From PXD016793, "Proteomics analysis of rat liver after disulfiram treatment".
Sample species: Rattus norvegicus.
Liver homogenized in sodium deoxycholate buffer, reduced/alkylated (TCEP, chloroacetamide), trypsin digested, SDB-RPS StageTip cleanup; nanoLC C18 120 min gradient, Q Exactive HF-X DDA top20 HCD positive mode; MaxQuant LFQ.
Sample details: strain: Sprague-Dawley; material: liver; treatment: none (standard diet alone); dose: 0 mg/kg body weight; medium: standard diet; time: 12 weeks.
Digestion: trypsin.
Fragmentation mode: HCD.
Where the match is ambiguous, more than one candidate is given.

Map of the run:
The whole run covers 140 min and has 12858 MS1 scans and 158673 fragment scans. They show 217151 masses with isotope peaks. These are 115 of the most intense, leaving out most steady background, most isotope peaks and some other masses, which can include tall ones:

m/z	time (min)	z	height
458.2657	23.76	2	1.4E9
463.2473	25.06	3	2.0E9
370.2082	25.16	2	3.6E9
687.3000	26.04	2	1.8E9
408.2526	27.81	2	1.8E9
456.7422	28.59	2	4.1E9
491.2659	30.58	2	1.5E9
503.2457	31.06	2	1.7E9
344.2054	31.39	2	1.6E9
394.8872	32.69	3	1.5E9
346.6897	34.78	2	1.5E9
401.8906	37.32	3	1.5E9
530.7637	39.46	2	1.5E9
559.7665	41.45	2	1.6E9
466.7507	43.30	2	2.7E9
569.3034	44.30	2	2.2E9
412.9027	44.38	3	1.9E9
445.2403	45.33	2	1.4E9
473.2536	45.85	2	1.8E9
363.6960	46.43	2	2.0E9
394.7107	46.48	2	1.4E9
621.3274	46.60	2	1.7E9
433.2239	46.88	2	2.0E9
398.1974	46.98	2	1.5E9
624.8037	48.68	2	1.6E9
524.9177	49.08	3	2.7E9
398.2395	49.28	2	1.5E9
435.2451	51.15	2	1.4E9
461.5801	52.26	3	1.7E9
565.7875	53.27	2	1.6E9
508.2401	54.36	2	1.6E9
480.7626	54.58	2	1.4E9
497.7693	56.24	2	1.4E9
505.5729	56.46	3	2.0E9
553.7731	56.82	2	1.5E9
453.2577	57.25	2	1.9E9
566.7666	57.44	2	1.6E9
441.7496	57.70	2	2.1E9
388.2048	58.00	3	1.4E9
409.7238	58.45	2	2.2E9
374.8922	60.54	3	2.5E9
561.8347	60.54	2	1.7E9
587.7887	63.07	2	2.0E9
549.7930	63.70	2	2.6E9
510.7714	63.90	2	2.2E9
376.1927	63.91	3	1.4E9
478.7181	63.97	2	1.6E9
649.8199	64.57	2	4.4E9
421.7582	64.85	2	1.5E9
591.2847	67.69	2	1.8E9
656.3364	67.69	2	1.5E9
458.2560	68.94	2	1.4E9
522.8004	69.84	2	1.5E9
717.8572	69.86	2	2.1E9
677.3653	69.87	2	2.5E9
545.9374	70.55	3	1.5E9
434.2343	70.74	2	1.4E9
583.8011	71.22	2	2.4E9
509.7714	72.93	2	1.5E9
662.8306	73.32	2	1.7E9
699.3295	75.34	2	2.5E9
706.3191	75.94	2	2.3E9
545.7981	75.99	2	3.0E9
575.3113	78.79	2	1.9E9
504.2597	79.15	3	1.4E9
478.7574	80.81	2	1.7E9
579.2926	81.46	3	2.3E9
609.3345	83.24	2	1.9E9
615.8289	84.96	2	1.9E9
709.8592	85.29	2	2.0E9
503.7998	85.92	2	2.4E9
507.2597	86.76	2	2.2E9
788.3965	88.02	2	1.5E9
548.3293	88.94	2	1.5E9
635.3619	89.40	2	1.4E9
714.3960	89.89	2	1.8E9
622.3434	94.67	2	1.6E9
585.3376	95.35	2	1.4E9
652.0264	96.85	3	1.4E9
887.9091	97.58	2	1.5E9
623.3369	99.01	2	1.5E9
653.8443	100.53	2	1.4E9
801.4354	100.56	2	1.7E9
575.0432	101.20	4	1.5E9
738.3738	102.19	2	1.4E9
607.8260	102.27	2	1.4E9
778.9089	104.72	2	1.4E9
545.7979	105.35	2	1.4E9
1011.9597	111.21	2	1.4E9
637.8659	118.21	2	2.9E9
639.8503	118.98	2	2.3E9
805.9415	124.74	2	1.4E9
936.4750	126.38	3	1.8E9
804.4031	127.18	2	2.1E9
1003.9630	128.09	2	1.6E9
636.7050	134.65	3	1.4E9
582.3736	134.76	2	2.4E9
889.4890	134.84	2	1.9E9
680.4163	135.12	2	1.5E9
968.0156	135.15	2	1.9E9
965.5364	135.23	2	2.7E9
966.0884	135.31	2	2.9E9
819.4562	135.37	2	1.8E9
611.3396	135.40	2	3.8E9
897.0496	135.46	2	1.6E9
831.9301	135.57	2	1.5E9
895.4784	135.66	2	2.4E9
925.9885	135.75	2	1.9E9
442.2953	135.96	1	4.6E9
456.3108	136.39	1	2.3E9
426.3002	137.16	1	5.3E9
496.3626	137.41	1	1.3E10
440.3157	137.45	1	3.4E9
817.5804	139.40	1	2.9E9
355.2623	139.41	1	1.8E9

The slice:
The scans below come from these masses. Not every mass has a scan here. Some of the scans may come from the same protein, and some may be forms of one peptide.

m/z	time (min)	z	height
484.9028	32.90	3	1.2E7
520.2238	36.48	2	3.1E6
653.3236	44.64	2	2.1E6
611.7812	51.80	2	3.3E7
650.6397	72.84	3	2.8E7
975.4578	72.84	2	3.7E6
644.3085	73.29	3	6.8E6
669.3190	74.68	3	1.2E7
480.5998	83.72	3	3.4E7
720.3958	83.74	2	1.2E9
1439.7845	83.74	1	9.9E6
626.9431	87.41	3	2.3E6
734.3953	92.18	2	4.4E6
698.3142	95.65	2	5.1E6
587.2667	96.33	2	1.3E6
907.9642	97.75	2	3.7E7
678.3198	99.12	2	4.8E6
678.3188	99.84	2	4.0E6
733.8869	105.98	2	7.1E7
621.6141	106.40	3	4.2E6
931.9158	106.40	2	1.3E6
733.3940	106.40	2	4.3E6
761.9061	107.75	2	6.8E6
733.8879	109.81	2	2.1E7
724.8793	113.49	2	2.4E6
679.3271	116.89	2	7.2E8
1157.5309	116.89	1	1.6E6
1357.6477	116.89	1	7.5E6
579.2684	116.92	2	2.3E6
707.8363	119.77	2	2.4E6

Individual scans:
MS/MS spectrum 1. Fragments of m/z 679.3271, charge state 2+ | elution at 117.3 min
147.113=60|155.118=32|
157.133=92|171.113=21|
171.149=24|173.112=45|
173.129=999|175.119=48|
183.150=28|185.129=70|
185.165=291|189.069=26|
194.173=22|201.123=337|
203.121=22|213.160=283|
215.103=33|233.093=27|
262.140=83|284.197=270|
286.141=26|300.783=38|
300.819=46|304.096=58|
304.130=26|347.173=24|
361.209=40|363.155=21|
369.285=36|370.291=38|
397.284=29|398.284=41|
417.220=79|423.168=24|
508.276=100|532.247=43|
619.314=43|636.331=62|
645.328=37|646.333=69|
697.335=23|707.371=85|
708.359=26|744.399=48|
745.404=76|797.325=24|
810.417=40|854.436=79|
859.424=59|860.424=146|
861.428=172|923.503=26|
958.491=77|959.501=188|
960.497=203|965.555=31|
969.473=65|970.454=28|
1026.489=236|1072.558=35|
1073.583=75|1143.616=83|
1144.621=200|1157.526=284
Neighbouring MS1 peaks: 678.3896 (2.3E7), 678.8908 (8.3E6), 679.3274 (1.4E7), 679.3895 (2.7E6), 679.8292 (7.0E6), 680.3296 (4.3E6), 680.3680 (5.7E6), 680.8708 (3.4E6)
Ion assignments: y1 147.11; y2 262.14; y3 361.21; y4 508.28; y5 636.33; y6 707.37; y7 854.44; y8 969.47; y9 1026.49; y10 1157.53; b2 201.12; y5-NH3 619.31; a2 173.13; MG internal 189.07; VD internal 215.10; MGD internal 304.10; FAQ internal 347.17
Interpretation: TVMGDFAQFVDK
Confidence: 99%
Likely also present: LVAIVDVIDQNR (2+, m/z 677.89): y1 175.12; b2 213.16; b3 284.20; b4 397.28; y3 417.22; y4 532.25; y5 645.33; y6 744.40; y7 859.42; y8 958.49

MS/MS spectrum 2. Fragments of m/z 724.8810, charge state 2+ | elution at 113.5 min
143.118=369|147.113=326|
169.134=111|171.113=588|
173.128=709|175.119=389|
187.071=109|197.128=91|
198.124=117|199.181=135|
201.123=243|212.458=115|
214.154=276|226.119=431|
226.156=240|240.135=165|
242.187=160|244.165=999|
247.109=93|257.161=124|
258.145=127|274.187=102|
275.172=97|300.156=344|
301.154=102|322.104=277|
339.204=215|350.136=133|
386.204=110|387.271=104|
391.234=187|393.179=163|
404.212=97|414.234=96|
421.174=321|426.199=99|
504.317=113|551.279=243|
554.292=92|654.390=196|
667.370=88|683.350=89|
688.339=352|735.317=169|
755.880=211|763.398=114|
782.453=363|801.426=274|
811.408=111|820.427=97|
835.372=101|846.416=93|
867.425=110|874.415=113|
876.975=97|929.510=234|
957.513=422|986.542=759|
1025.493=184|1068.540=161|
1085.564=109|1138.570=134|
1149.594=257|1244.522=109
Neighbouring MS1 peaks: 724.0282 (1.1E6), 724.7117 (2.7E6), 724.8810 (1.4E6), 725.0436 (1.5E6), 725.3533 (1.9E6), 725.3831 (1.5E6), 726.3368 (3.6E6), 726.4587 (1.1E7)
Ion assignments: y1 175.12; y2 274.19; y3 387.27; y6 654.39; y7 782.45; y9 986.54; b2 171.11; b3 300.16; y2-NH3 257.16; a2 143.12; GEY internal 350.14
Interpretation: LGEYGFQN[Ammonia-loss]AVLVR
Confidence: 70%
Alternatives: other, 30%

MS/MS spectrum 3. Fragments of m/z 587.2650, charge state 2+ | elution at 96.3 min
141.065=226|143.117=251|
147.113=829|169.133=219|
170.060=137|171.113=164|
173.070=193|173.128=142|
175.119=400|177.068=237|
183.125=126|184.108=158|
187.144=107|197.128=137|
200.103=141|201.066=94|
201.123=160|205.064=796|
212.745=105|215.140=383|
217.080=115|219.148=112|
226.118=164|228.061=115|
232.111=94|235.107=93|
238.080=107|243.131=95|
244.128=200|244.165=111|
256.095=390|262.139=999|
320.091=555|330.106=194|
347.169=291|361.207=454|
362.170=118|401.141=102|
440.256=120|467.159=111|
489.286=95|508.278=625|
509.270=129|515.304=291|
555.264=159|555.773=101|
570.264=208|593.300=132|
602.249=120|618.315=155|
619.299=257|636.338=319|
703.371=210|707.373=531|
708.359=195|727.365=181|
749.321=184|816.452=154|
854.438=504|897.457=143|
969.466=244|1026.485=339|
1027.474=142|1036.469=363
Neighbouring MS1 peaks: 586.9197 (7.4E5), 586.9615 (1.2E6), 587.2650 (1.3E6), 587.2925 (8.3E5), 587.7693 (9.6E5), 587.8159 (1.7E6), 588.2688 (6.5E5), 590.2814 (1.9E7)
Compared with scan 1, this peptide measures about 184.12 Da lighter. Recurring here: scan 1's y2, y3, y4, y5, y6, y7, y8 and y9.
Ion assignments: y1 147.11; y2 262.14; y3 361.21; y4 508.28; y5 636.34; y6 707.37; y7 854.44; y8 969.47; y9 1026.49; b2 205.06; b3 320.09; b4 467.16; y2-H2O 244.13; y5-H2O 618.32; y5-NH3 619.30; b2-CH4SO 141.07; b3-CH4SO 256.10; b7-CH4SO 749.32; a2 177.07; parent-CH4SO++ 555.26; AQ internal 200.10; FAQ internal 347.17; FVD internal 362.17
Interpretation: M[Oxidation]GDFAQFVDK
Confidence: 99%

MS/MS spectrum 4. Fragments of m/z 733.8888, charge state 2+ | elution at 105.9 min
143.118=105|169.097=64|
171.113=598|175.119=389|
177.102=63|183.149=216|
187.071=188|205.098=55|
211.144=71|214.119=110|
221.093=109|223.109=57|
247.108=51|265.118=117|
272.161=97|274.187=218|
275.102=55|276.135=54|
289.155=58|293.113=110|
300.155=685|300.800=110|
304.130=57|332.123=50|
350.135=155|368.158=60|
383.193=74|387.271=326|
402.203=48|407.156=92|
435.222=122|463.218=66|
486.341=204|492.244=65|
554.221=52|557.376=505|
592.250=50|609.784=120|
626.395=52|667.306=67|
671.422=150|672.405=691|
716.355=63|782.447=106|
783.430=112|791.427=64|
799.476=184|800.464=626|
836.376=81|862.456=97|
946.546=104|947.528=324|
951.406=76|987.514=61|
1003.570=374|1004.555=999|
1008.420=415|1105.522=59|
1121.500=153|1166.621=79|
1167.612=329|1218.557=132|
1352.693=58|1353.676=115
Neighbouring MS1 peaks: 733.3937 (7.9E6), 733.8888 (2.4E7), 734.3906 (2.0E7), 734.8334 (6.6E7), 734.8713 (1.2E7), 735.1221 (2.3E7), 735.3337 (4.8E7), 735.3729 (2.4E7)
Ion assignments: y1 175.12; y2 274.19; y3 387.27; y4 486.34; y5 557.38; y6 672.41; y7 800.46; y8 947.53; y9 1004.56; y10 1167.61; y12 1353.68; b2 171.11; b3 300.16; b4 463.22; b6 667.31; y7-NH3 783.43; y9-NH3 987.51; a2 143.12; a3 272.16; a4 435.22; GF-CO internal 177.10; GE internal 187.07; GF internal 205.10; YG internal 221.09; EY-CO internal 265.12; EY-H2O internal 275.10; FQ internal 276.14; EY internal 293.11; GEY-H2O internal 332.12; GEY internal 350.14; YGF internal 368.16; GEYG internal 407.16
Interpretation: LGEYGFQN[Deamidated]AVLVR
Confidence: 95%
Alternatives: LGEYGFQ[Deamidated]NAVLVR, 5%

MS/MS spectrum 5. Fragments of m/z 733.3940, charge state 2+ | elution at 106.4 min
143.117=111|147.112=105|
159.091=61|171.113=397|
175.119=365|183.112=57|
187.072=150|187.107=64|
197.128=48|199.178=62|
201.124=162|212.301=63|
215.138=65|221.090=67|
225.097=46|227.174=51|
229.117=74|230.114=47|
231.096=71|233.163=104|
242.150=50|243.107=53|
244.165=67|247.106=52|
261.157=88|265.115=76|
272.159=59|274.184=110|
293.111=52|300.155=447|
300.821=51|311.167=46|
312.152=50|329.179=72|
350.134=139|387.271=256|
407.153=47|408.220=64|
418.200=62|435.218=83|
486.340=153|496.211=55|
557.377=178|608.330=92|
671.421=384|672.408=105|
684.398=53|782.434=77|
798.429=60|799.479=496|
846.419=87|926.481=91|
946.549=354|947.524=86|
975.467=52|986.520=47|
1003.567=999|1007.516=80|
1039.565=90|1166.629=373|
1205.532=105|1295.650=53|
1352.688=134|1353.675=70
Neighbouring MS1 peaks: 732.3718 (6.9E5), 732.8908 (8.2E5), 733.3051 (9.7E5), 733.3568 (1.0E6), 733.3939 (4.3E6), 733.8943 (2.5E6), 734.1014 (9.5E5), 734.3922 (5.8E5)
Relative to scan 4, this peptide measures about 0.99 Da lighter. The peaks in common include that scan's b2, b3, y1, y2, y3, y4 and y5. Moved by the same mass: scan 4's y6 to 671.42, y7 to 799.48, y8 to 946.55, y9 to 1003.57, y10 to 1166.63.
Ion assignments: y1 175.12; y2 274.18; y3 387.27; y4 486.34; y5 557.38; y6 671.42; y7 799.48; y8 946.55; y9 1003.57; y10 1166.63; y12 1352.69; b2 171.11; b3 300.16; a2 143.12; a3 272.16; GE internal 187.07; YG internal 221.09; QN internal 243.11; EY internal 293.11; GEY internal 350.13; GEYG internal 407.15
Interpretation: LGEYGFQNAVLVR
Confidence: 99%

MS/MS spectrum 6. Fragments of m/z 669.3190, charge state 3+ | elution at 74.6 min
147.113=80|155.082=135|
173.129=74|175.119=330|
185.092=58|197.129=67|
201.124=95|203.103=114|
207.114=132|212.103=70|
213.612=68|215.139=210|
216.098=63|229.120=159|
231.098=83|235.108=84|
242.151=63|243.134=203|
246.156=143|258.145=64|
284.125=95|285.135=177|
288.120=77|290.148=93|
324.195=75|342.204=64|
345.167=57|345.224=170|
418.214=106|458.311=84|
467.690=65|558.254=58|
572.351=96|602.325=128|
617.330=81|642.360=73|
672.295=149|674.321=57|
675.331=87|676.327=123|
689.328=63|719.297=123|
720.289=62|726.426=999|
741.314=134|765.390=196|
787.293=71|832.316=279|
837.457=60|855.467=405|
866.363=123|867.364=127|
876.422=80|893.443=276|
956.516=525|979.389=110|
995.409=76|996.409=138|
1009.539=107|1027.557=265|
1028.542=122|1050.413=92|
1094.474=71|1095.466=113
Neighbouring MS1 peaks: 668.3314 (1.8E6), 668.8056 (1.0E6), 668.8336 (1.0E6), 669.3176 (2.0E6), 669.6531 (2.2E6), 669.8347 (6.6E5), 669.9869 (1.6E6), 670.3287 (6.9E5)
Ion assignments: y1 175.12; y2 246.16; y3 345.22; y4 458.31; y5 572.35; y7 726.43; y8 855.47; y9 956.52; y10 1027.56; b5 558.25; b6 672.30; b7 832.32; b8 979.39; y8-H2O 837.46; y10-H2O 1009.54; GP internal 155.08; TE-CO internal 203.10; PN internal 212.10; TE internal 231.10; EGP internal 284.13; TEG internal 288.12
Interpretation: AADK[Carbamidomethyl]DNC[Carbamidomethyl]FATEGPNLVAR
Confidence: 40%
Alternatives: [Carbamidomethyl]-AADKDNC[Carbamidomethyl]FATEGPNLVAR, 30%; other, 30%

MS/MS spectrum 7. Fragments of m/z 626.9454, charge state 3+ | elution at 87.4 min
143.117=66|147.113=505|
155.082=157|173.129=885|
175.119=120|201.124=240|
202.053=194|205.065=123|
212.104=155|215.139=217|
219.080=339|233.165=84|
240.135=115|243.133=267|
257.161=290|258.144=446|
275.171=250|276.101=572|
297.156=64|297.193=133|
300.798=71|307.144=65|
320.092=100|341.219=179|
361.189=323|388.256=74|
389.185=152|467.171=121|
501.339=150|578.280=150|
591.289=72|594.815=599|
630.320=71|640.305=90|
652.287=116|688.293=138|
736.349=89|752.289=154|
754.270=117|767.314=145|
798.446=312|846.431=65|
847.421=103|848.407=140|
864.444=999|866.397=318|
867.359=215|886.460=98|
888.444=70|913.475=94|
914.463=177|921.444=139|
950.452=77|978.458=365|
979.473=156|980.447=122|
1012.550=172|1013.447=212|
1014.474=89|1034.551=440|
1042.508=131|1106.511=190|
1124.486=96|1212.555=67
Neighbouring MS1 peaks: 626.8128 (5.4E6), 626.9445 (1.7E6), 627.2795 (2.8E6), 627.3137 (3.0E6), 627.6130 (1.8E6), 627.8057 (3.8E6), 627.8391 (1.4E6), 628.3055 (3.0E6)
Ion assignments: y1 147.11; y2 307.14; y3 467.17; y4 652.29; y5 767.31; y6 866.40; y9 1212.56; b2 201.12; b9 1013.45; y8-NH3 1124.49; a2 173.13; M[Oxidation]GD internal 320.09
Interpretation: TVM[Oxidation]GDFAQFVDK[Carbamidomethyl]C[Carbamidomethyl]C[Carbamidomethyl]K
Confidence: 75%
Alternatives: other, 25%

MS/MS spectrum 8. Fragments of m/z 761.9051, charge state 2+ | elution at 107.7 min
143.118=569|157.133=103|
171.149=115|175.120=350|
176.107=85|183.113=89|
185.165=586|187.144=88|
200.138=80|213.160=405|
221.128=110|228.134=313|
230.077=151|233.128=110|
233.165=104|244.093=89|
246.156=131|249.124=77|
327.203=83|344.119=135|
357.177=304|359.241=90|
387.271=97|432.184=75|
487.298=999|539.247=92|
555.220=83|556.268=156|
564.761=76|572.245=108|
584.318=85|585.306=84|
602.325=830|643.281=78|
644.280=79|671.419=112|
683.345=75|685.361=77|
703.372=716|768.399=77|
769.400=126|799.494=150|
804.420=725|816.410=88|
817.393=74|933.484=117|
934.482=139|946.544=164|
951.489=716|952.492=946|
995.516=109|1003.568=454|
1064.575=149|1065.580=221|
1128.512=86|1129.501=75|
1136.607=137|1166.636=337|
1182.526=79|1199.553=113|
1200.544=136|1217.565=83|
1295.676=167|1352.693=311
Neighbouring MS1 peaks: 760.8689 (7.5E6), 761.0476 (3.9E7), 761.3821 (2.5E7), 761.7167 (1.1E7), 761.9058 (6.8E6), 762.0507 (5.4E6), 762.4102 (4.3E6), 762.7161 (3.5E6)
Compared with scan 5, this peptide measures about 57.02 Da heavier. Shared peaks include scan 5's y1, y3, y6, y8, y9, y10 and y12. Moved by the same mass: scan 5's b2 to 228.13, b3 to 357.18.
Ion assignments: y1 175.12; y3 387.27; y6 671.42; y8 946.54; y9 1003.57; y10 1166.64; y11 1295.68; y12 1352.69; b2 228.13; b3 357.18; a1 143.12; a2 200.14
Interpretation: [Carbamidomethyl]-LGEYGFQNAVLVR
Confidence: 80%
Alternatives: other, 20%

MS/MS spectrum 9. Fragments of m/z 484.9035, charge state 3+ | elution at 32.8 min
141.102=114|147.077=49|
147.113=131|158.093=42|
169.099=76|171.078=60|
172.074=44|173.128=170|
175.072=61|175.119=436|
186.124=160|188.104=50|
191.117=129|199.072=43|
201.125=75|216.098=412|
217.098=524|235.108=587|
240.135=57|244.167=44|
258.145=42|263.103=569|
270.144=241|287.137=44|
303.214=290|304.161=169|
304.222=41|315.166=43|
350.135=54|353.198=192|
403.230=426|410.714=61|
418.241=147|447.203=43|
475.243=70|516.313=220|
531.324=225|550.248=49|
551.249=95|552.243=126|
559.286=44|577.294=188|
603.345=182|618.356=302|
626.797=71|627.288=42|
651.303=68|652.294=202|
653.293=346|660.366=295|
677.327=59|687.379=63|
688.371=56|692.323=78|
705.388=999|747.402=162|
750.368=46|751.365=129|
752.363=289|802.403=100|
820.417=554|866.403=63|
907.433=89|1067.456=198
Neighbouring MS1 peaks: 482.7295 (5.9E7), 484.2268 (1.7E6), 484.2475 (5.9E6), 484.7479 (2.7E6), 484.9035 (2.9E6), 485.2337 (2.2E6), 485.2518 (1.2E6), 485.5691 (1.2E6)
Ion assignments: y1 175.12; y2 304.16; y3 403.23; y4 516.31; y5 603.35; y6 660.37; y7 747.40; y8 907.43; y9 1067.46; y10++ 626.80; y11++ 677.33; b2 201.13; y1-NH3 158.09; y2-NH3 287.14; a2 173.13; GSL-H2O internal 240.14; GSL internal 258.15; TK[Carbamidomethyl]C[Carbamidomethyl] internal 447.20
Interpretation: VTK[Carbamidomethyl]C[Carbamidomethyl]C[Carbamidomethyl]SGSLVER
Confidence: 55%
Alternatives: [Carbamidomethyl]-VTKC[Carbamidomethyl]C[Carbamidomethyl]SGSLVER, 30%

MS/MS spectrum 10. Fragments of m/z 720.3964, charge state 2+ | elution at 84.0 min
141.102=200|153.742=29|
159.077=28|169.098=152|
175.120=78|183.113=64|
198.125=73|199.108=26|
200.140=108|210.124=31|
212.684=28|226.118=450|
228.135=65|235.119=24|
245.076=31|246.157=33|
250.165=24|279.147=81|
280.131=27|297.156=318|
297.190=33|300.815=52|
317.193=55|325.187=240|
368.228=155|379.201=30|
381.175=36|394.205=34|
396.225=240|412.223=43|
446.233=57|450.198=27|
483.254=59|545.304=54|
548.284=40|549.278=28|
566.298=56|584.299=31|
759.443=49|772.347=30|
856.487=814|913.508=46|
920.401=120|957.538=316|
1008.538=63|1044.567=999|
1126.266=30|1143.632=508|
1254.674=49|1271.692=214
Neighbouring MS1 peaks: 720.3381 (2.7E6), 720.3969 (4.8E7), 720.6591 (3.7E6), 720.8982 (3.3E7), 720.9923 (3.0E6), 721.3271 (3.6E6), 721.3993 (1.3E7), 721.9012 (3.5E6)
Ion assignments: y1 175.12; y2 246.16; y3 317.19; y4 446.23; y5 545.30; y7 759.44; y8 856.49; y9 957.54; y10 1044.57; y11 1143.63; y12 1271.69; b2 169.10; b3 297.16; b4 396.23; b5 483.25; b6 584.30; y12-NH3 1254.67; b3-H2O 279.15; b3-NH3 280.13; b4-NH3 379.20; b6-H2O 566.30; a2 141.10; a4 368.23; PQ-CO internal 198.13; TP internal 199.11; QV-CO internal 200.14; PQ internal 226.12; QV internal 228.14; PQV internal 325.19
Interpretation: APQVSTPTLVEAAR
Confidence: 99%

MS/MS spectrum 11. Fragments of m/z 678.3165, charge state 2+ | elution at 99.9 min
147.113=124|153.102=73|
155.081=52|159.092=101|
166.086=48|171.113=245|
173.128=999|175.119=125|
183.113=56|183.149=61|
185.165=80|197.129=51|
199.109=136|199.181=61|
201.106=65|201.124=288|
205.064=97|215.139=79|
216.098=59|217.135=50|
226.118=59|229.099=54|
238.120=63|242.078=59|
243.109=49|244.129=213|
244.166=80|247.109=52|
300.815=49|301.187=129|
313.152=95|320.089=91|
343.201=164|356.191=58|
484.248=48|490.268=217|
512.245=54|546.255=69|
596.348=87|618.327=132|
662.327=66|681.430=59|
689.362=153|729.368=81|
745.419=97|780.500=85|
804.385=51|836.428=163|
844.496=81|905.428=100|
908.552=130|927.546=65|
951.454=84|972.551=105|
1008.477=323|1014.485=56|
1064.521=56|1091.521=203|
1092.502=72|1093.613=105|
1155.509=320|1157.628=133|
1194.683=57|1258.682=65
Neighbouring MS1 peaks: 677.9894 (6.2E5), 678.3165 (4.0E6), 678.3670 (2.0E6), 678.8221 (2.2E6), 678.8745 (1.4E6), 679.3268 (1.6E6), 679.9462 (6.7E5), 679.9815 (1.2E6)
Against scan 1, the neutral mass is about 2.02 Da lighter. Recurring here: scan 1's b2 and y1. Shifted by that mass: scan 1's y10 to 1155.51.
Ion assignments: y1 147.11; y2 244.13; y3 343.20; y4 490.27; y5 618.33; y6 689.36; y7 836.43; y8 951.45; y9 1008.48; y10 1155.51; b2 201.12; y2-H2O 226.12; y10-CH4SO 1091.52; b2-H2O 183.11; a2 173.13; M[Oxidation]G internal 205.06; VM[Oxidation] internal 247.11; M[Oxidation]GD internal 320.09
Interpretation: TVM[Oxidation]GDFAQFVD[Dehydrated]K
Confidence: 90%

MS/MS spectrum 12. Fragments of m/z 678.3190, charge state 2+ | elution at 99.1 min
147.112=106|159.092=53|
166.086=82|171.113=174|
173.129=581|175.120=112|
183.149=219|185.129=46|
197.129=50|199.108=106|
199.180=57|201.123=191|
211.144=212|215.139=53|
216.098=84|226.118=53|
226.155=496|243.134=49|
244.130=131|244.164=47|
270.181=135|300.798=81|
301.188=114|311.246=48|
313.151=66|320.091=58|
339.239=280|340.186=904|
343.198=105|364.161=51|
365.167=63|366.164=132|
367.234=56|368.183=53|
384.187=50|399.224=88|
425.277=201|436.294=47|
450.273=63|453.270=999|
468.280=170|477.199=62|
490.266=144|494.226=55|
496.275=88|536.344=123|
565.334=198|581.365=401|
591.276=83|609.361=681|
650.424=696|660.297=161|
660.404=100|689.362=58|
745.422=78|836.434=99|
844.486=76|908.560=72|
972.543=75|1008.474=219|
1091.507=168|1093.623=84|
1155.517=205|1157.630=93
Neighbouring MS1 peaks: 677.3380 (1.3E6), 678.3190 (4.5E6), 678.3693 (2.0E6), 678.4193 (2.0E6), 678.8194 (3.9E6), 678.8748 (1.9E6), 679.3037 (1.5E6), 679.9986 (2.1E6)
The same precursor as scan 11. The peaks in common include that scan's y1, y2, y3, y4, y6, y7, y9 and y10.
Ion assignments: y1 147.11; y2 244.13; y3 343.20; y4 490.27; y6 689.36; y7 836.43; y9 1008.47; y10 1155.52; b2 201.12; y2-H2O 226.12; a2 173.13
Interpretation: TVM[Oxidation]GDFAQFVD[Dehydrated]K
Confidence: 90%

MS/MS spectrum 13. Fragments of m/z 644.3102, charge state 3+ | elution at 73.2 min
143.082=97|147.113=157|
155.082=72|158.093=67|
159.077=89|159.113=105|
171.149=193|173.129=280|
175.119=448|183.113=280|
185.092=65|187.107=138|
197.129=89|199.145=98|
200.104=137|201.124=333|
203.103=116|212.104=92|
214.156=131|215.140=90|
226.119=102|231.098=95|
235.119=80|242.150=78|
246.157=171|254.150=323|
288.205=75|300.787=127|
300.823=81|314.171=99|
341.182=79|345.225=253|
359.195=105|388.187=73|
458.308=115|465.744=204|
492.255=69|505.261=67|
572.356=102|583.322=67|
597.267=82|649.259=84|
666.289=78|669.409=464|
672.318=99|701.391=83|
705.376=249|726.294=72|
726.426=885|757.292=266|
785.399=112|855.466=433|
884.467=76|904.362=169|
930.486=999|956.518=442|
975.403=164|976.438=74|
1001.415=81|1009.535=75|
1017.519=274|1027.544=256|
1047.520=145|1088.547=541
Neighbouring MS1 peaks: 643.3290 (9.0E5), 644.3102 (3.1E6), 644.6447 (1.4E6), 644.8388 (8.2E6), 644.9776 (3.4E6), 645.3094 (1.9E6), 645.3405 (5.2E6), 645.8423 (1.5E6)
Ion assignments: y1 175.12; y2 246.16; y3 345.23; y4 458.31; y5 572.36; y6 669.41; y7 726.43; y8 855.47; y9 956.52; y10 1027.54; b2 143.08; b6 597.27; b7 757.29; b8 904.36; b9 975.40; y1-NH3 158.09; y10-H2O 1009.54; a3 212.10
Interpretation: AAD[Dehydrated]KDNC[Carbamidomethyl]FATEGPNLVAR
Confidence: 45%
Alternatives: AADKD[Dehydrated]NC[Carbamidomethyl]FATEGPNLVAR, 45%

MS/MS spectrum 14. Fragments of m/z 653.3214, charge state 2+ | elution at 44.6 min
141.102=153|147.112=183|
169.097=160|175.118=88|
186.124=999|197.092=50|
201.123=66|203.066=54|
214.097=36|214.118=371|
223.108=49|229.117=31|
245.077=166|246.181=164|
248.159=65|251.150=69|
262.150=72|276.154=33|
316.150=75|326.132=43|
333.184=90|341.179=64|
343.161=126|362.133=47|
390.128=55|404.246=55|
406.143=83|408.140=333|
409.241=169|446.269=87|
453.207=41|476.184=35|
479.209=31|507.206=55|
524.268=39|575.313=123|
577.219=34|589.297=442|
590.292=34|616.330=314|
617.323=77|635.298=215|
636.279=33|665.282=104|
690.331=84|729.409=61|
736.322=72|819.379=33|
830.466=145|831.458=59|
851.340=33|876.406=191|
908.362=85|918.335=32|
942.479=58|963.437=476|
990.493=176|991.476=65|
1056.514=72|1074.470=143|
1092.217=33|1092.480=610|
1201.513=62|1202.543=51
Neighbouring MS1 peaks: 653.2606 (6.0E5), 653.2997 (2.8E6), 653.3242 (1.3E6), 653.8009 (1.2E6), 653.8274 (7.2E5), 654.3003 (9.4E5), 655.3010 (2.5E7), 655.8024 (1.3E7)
Ion assignments: y1 147.11; y2 276.15; y3 404.25; y5 616.33; y6 729.41; y7 830.47; y8 990.49; b2 203.07; b3 316.15; b4 476.18; b5 577.22
Interpretation: SDIC[Carbamidomethyl]TLPDKEK
Confidence: 90%

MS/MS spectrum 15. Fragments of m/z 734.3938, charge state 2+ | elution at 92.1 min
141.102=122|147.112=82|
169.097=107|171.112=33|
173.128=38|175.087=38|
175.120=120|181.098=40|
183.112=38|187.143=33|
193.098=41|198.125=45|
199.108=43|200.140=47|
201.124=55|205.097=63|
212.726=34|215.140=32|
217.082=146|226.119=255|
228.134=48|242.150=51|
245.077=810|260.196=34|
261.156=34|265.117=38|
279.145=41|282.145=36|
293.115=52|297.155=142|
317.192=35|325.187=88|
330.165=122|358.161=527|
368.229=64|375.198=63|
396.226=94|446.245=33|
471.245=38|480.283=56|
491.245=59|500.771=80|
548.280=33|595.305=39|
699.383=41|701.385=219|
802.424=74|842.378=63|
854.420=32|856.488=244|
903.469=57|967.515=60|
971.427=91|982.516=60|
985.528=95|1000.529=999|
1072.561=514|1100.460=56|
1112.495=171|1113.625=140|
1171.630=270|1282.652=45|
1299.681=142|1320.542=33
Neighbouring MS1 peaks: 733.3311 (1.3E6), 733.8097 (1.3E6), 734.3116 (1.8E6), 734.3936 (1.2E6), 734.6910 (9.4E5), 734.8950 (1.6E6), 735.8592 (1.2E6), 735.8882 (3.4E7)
Against scan 10, this peptide measures about 27.99 Da heavier. Shared peaks include scan 10's b2, b3, b4, y1, y3 and y8. Moved by the same mass: scan 10's y9 to 985.53, y10 to 1072.56, y11 to 1171.63, y12 to 1299.68.
Ion assignments: y1 175.12; y3 317.19; y8 856.49; y9 985.53; y10 1072.56; y11 1171.63; y12 1299.68; b2 169.10; b3 297.16; b4 396.23; y9-H2O 967.52; y12-NH3 1282.65; b3-H2O 279.15; a2 141.10; a4 368.23; PQV internal 325.19
Interpretation: APQVST[Formyl]PTLVEAAR
Confidence: 90%

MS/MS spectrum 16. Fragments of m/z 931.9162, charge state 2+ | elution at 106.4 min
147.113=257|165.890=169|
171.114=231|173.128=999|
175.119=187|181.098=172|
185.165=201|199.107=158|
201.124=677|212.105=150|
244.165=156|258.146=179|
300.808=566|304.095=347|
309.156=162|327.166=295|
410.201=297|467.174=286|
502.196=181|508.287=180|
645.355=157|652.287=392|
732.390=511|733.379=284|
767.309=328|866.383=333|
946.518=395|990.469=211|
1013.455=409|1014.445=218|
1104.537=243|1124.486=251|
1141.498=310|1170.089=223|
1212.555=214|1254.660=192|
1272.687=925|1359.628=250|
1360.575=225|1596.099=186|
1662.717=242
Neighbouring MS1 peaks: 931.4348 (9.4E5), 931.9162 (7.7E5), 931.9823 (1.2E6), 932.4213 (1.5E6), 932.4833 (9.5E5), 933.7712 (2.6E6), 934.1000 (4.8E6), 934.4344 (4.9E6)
Relative to scan 1, the neutral mass is about 505.18 Da heavier. The peaks in common include that scan's b2 and y1. Shifted by that mass: that scan's y2 to 767.31 (y5 here), y3 to 866.38 (y6 here), y4 to 1013.46 (y7 here), y5 to 1141.50 (y8 here), y6 to 1212.56 (y9 here).
Ion assignments: y1 147.11; y3 467.17; y4 652.29; y5 767.31; y6 866.38; y7 1013.46; y8 1141.50; y9 1212.56; y10 1359.63; y13 1662.72; b2 201.12; y8-NH3 1124.49; a2 173.13; MGD internal 304.10
Interpretation: TVMGDFAQFVDK[Carbamidomethyl]C[Carbamidomethyl]C[Carbamidomethyl]K
Confidence: 75%
Alternatives: other, 25%

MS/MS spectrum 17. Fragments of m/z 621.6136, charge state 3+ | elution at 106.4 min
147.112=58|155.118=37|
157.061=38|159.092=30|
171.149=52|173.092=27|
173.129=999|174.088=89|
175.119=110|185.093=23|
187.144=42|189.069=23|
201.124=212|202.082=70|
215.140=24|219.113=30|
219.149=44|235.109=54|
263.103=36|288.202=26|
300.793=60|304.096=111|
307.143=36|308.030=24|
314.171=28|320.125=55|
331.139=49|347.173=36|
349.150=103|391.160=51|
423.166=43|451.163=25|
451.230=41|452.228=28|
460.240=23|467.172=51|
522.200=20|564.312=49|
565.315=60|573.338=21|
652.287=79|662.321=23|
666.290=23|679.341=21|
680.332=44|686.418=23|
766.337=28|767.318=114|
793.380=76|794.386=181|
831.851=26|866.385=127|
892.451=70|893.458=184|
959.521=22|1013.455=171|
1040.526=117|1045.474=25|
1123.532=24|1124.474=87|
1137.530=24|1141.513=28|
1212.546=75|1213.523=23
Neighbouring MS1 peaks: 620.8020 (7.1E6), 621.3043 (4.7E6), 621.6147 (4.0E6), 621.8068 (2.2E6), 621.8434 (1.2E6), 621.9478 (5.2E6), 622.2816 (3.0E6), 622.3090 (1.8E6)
Compared with scan 1, the neutral mass is about 505.18 Da heavier. Shared peaks include scan 1's b2 and y1. Shifted by that mass: that scan's y2 to 767.32 (y5 here), y3 to 866.39 (y6 here), y4 to 1013.46 (y7 here), y5 to 1141.51 (y8 here), y6 to 1212.55 (y9 here).
Ion assignments: y1 147.11; y2 307.14; y3 467.17; y4 652.29; y5 767.32; y6 866.39; y7 1013.46; y8 1141.51; y9 1212.55; y12++ 766.34; y13++ 831.85; b2 201.12; y8-NH3 1124.47; a2 173.13; MG internal 189.07; FA internal 219.11; DF-CO internal 235.11; DF internal 263.10; MGD internal 304.10; GDF internal 320.13; FAQ internal 347.17; GDFA internal 391.16; MGDF internal 451.16
Interpretation: TVMGDFAQFVDK[Carbamidomethyl]C[Carbamidomethyl]C[Carbamidomethyl]K
Confidence: 90%

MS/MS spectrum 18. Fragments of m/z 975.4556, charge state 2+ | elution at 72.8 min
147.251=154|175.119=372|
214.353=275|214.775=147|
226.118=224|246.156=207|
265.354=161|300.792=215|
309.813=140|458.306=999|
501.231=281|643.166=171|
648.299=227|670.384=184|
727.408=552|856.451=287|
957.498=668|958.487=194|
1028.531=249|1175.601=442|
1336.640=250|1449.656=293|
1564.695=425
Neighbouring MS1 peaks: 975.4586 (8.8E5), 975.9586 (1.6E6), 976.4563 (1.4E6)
Ion assignments: y1 175.12; y2 246.16; y4 458.31; y6 670.38; y7 727.41; y8 856.45; y9 957.50; y10 1028.53; y11 1175.60; y13 1449.66; y14 1564.70; b5 501.23
Interpretation: AADKDNC[Carbamidomethyl]FATEGPN[Deamidated]LVAR
Confidence: 98%

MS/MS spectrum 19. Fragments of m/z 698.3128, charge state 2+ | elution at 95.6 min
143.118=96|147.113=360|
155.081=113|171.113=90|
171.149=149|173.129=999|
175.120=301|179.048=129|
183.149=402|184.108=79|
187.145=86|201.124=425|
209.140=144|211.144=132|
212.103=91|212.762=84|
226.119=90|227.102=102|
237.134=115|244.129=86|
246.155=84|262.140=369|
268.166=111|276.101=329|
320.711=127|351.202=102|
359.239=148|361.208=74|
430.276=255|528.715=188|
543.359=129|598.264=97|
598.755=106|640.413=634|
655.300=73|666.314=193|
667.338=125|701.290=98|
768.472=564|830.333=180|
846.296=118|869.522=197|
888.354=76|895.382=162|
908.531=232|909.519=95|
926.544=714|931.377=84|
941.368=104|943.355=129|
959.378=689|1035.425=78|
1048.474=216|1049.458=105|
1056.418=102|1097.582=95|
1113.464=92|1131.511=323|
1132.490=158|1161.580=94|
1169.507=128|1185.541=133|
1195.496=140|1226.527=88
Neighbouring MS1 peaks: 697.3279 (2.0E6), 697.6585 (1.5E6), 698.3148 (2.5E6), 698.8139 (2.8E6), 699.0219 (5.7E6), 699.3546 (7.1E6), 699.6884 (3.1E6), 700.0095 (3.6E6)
Relative to scan 1, the neutral mass is about 37.97 Da heavier. Shared peaks include scan 1's b2, y1, y2 and y3. Shifted by that mass: scan 1's y10 to 1195.50.
Ion assignments: y1 147.11; y2 262.14; y3 361.21; y9 1048.47; y10 1195.50; y10++ 598.26; b2 201.12; b8 888.35; b9 1035.43; y2-H2O 244.13; y10-CH4SO 1131.51; a2 173.13; parent-CH4SO++ 666.31
Interpretation: TVM[Oxidation]GDFAQFVDK and a sodium ion in place of a proton (+21.982 Da), position not fixed by the fragments
Confidence: 90%

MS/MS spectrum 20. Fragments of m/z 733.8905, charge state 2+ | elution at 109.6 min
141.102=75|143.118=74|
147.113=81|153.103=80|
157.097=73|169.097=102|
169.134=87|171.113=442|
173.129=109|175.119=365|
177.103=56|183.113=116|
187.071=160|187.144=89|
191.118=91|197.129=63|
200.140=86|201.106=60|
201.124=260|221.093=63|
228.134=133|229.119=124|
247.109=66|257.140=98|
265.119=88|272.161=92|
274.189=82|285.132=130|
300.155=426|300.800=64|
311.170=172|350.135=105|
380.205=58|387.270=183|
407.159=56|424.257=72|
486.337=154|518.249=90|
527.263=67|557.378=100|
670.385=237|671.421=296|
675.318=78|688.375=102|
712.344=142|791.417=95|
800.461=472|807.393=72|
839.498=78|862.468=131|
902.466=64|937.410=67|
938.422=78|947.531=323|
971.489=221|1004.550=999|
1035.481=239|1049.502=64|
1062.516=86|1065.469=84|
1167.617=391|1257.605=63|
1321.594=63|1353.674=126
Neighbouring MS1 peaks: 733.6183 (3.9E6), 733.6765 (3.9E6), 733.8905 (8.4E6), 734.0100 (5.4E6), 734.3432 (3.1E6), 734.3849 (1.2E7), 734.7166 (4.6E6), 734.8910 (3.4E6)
Same precursor as scan 4, but 4 min later. A modification may sit on another residue here, which would move the fragments between the two sites. The peaks in common include that scan's y3, y4, y5, y7, y8, y9, y10 and y12.
Ion assignments: y1 175.12; y2 274.19; y3 387.27; y4 486.34; y5 557.38; y6 671.42; y7 800.46; y8 947.53; y9 1004.55; y10 1167.62; y12 1353.67; b2 171.11; b3 300.16; b2-H2O 153.10; a2 143.12; a3 272.16; GE internal 187.07; YG internal 221.09; GEY internal 350.14
Interpretation: LGEYGFQ[Deamidated]NAVLVR
Confidence: 90%

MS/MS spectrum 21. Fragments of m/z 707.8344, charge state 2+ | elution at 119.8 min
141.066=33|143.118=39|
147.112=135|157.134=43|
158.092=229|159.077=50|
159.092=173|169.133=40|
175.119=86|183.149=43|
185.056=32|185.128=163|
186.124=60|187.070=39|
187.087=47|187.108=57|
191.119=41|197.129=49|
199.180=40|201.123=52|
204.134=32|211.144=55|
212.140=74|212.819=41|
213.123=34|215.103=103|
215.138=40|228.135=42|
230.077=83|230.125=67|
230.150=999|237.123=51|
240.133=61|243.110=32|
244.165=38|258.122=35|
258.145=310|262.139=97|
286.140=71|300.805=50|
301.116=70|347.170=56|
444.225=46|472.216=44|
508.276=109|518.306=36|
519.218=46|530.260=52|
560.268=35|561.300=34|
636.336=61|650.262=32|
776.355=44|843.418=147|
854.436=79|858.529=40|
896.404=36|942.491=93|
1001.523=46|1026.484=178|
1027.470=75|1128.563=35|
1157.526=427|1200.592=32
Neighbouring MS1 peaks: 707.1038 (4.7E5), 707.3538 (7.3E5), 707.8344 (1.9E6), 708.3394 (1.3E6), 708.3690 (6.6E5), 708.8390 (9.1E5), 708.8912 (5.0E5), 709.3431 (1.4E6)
Against scan 1, this peptide measures about 57.01 Da heavier. Shared peaks include that scan's y1, y2, y4, y5, y7, y9 and y10. Shifted by that mass: scan 1's b2 to 258.15.
Ion assignments: y1 147.11; y2 262.14; y4 508.28; y5 636.34; y7 854.44; y9 1026.48; y10 1157.53; b1 159.08; b2 258.15; b2-H2O 240.13; a2 230.15; VD-CO internal 187.11; VD internal 215.10; FAQ internal 347.17
Interpretation: [Carbamidomethyl]-TVMGDFAQFVDK
Confidence: 80%
Alternatives: other, 20%

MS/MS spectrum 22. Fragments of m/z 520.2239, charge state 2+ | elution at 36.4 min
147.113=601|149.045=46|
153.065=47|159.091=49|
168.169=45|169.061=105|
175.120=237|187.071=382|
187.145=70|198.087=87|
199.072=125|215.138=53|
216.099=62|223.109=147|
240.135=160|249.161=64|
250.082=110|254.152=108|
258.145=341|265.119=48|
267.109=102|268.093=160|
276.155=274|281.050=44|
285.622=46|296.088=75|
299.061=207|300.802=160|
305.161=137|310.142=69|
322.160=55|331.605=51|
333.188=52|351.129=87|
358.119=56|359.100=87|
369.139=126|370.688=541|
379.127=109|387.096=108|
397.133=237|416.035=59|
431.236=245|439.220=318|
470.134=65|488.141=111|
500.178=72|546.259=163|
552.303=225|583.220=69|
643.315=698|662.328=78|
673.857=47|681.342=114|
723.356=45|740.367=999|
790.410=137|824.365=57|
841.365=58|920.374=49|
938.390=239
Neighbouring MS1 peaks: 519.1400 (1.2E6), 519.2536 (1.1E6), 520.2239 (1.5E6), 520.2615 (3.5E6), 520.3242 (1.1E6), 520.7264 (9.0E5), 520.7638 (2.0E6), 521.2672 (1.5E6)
Ion assignments: y1 147.11; y2 276.16; y3 439.22; y4 552.30; y5 681.34; y6 841.37; y7 938.39; b2 199.07; b3 359.10; b4 488.14; y2-H2O 258.15; y6-NH3 824.37; y7-H2O 920.37; b4-H2O 470.13; b5-H2O 583.22; N[Ammonia-loss]C[Carbamidomethyl]E internal 387.10; N[Ammonia-loss]C[Carbamidomethyl]EL internal 500.18
Interpretation: TN[Ammonia-loss]C[Carbamidomethyl]ELYEK
Confidence: 75%
Alternatives: other, 25%

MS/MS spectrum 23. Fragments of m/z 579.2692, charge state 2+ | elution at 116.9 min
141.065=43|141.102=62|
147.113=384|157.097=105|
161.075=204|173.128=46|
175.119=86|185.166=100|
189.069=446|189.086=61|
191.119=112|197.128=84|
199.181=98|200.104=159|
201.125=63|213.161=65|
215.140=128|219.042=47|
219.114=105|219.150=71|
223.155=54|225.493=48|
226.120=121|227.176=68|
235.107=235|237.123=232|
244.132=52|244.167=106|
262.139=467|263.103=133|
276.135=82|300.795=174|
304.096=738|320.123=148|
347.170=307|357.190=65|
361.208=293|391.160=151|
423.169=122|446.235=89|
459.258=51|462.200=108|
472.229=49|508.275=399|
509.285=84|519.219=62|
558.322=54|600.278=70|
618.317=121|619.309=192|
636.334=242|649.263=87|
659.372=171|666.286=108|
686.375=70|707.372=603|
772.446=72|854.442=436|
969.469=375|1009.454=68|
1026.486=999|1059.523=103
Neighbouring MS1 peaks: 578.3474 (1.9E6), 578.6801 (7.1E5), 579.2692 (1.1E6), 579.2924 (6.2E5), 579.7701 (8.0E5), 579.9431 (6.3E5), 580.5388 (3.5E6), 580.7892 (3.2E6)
Against scan 3, the neutral mass is about 15.99 Da lighter. Shared peaks include scan 3's y2, y3, y4, y5, y6, y7, y8 and y9. Moved by the same mass: scan 3's b2 to 189.07, b3 to 304.10.
Ion assignments: y1 147.11; y2 262.14; y3 361.21; y4 508.28; y5 636.33; y6 707.37; y7 854.44; y8 969.47; y9 1026.49; b2 189.07; b3 304.10; y2-H2O 244.13; y5-NH3 619.31; y9-NH3 1009.45; a2 161.08; FA-CO internal 191.12; AQ internal 200.10; FA internal 219.11; DF-CO internal 235.11; DF internal 263.10; QF internal 276.14; GDF internal 320.12; FAQ internal 347.17; GDFA internal 391.16; DFAQ internal 462.20
Interpretation: MGDFAQFVDK
Confidence: 99%

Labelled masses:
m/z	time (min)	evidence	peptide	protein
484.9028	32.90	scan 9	VTK[Carbamidomethyl]C[Carbamidomethyl]C[Carbamidomethyl]SGSLVER (site uncertain)	Alb
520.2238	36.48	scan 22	TN[Ammonia-loss]C[Carbamidomethyl]ELYEK (uncertain)	Alb, if the peptide is right
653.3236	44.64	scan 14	SDIC[Carbamidomethyl]TLPDKEK	Alb
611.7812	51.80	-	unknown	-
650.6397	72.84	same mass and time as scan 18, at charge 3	AADKDNC[Carbamidomethyl]FATEGPN[Deamidated]LVAR	Alb
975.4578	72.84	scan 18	AADKDNC[Carbamidomethyl]FATEGPN[Deamidated]LVAR	Alb
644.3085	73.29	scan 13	AAD[Dehydrated]KDNC[Carbamidomethyl]FATEGPNLVAR (site uncertain)	Alb
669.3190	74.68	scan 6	AADK[Carbamidomethyl]DNC[Carbamidomethyl]FATEGPNLVAR (only a guess)	Alb, if the peptide is right
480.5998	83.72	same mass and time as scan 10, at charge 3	APQVSTPTLVEAAR	Alb
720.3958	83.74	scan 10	APQVSTPTLVEAAR	Alb
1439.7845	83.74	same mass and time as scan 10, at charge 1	APQVSTPTLVEAAR	Alb
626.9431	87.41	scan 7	TVM[Oxidation]GDFAQFVDK[Carbamidomethyl]C[Carbamidomethyl]C[Carbamidomethyl]K (uncertain)	Alb, if the peptide is right
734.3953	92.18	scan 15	APQVST[Formyl]PTLVEAAR	Alb
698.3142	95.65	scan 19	TVM[Oxidation]GDFAQFVDK and a sodium ion in place of a proton (+21.982 Da), position not fixed by the fragments	Alb
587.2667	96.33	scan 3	M[Oxidation]GDFAQFVDK	Alb
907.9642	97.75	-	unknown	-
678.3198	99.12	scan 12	TVM[Oxidation]GDFAQFVD[Dehydrated]K	Alb
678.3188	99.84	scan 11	TVM[Oxidation]GDFAQFVD[Dehydrated]K	Alb
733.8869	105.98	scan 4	LGEYGFQN[Deamidated]AVLVR (site uncertain)	Alb
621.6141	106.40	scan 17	TVMGDFAQFVDK[Carbamidomethyl]C[Carbamidomethyl]C[Carbamidomethyl]K	Alb
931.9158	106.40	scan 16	TVMGDFAQFVDK[Carbamidomethyl]C[Carbamidomethyl]C[Carbamidomethyl]K (uncertain)	Alb, if the peptide is right
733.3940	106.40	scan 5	LGEYGFQNAVLVR	Alb
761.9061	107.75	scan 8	[Carbamidomethyl]-LGEYGFQNAVLVR (uncertain)	Alb, if the peptide is right
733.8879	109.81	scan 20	LGEYGFQ[Deamidated]NAVLVR	Alb
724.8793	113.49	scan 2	LGEYGFQN[Ammonia-loss]AVLVR (uncertain)	Alb, if the peptide is right
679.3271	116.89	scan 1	TVMGDFAQFVDK	Alb
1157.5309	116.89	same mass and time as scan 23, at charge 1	MGDFAQFVDK	Alb
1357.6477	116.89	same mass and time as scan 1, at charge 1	TVMGDFAQFVDK	Alb
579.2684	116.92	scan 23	MGDFAQFVDK	Alb
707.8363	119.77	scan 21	[Carbamidomethyl]-TVMGDFAQFVDK (uncertain)	Alb, if the peptide is right

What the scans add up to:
- Scans 1, 3, 4, 5, 9, 10, 11, 12, 13, 14, 15, 17, 18, 19, 20 and 23: 8 peptides of Albumin (Alb, P02770). These scans cover residues 422-434, 439-452, 497-508, 535-545 and 570-602 of its 608 residues. Scans 2, 6, 7, 8, 16, 21 and 22 may belong here too.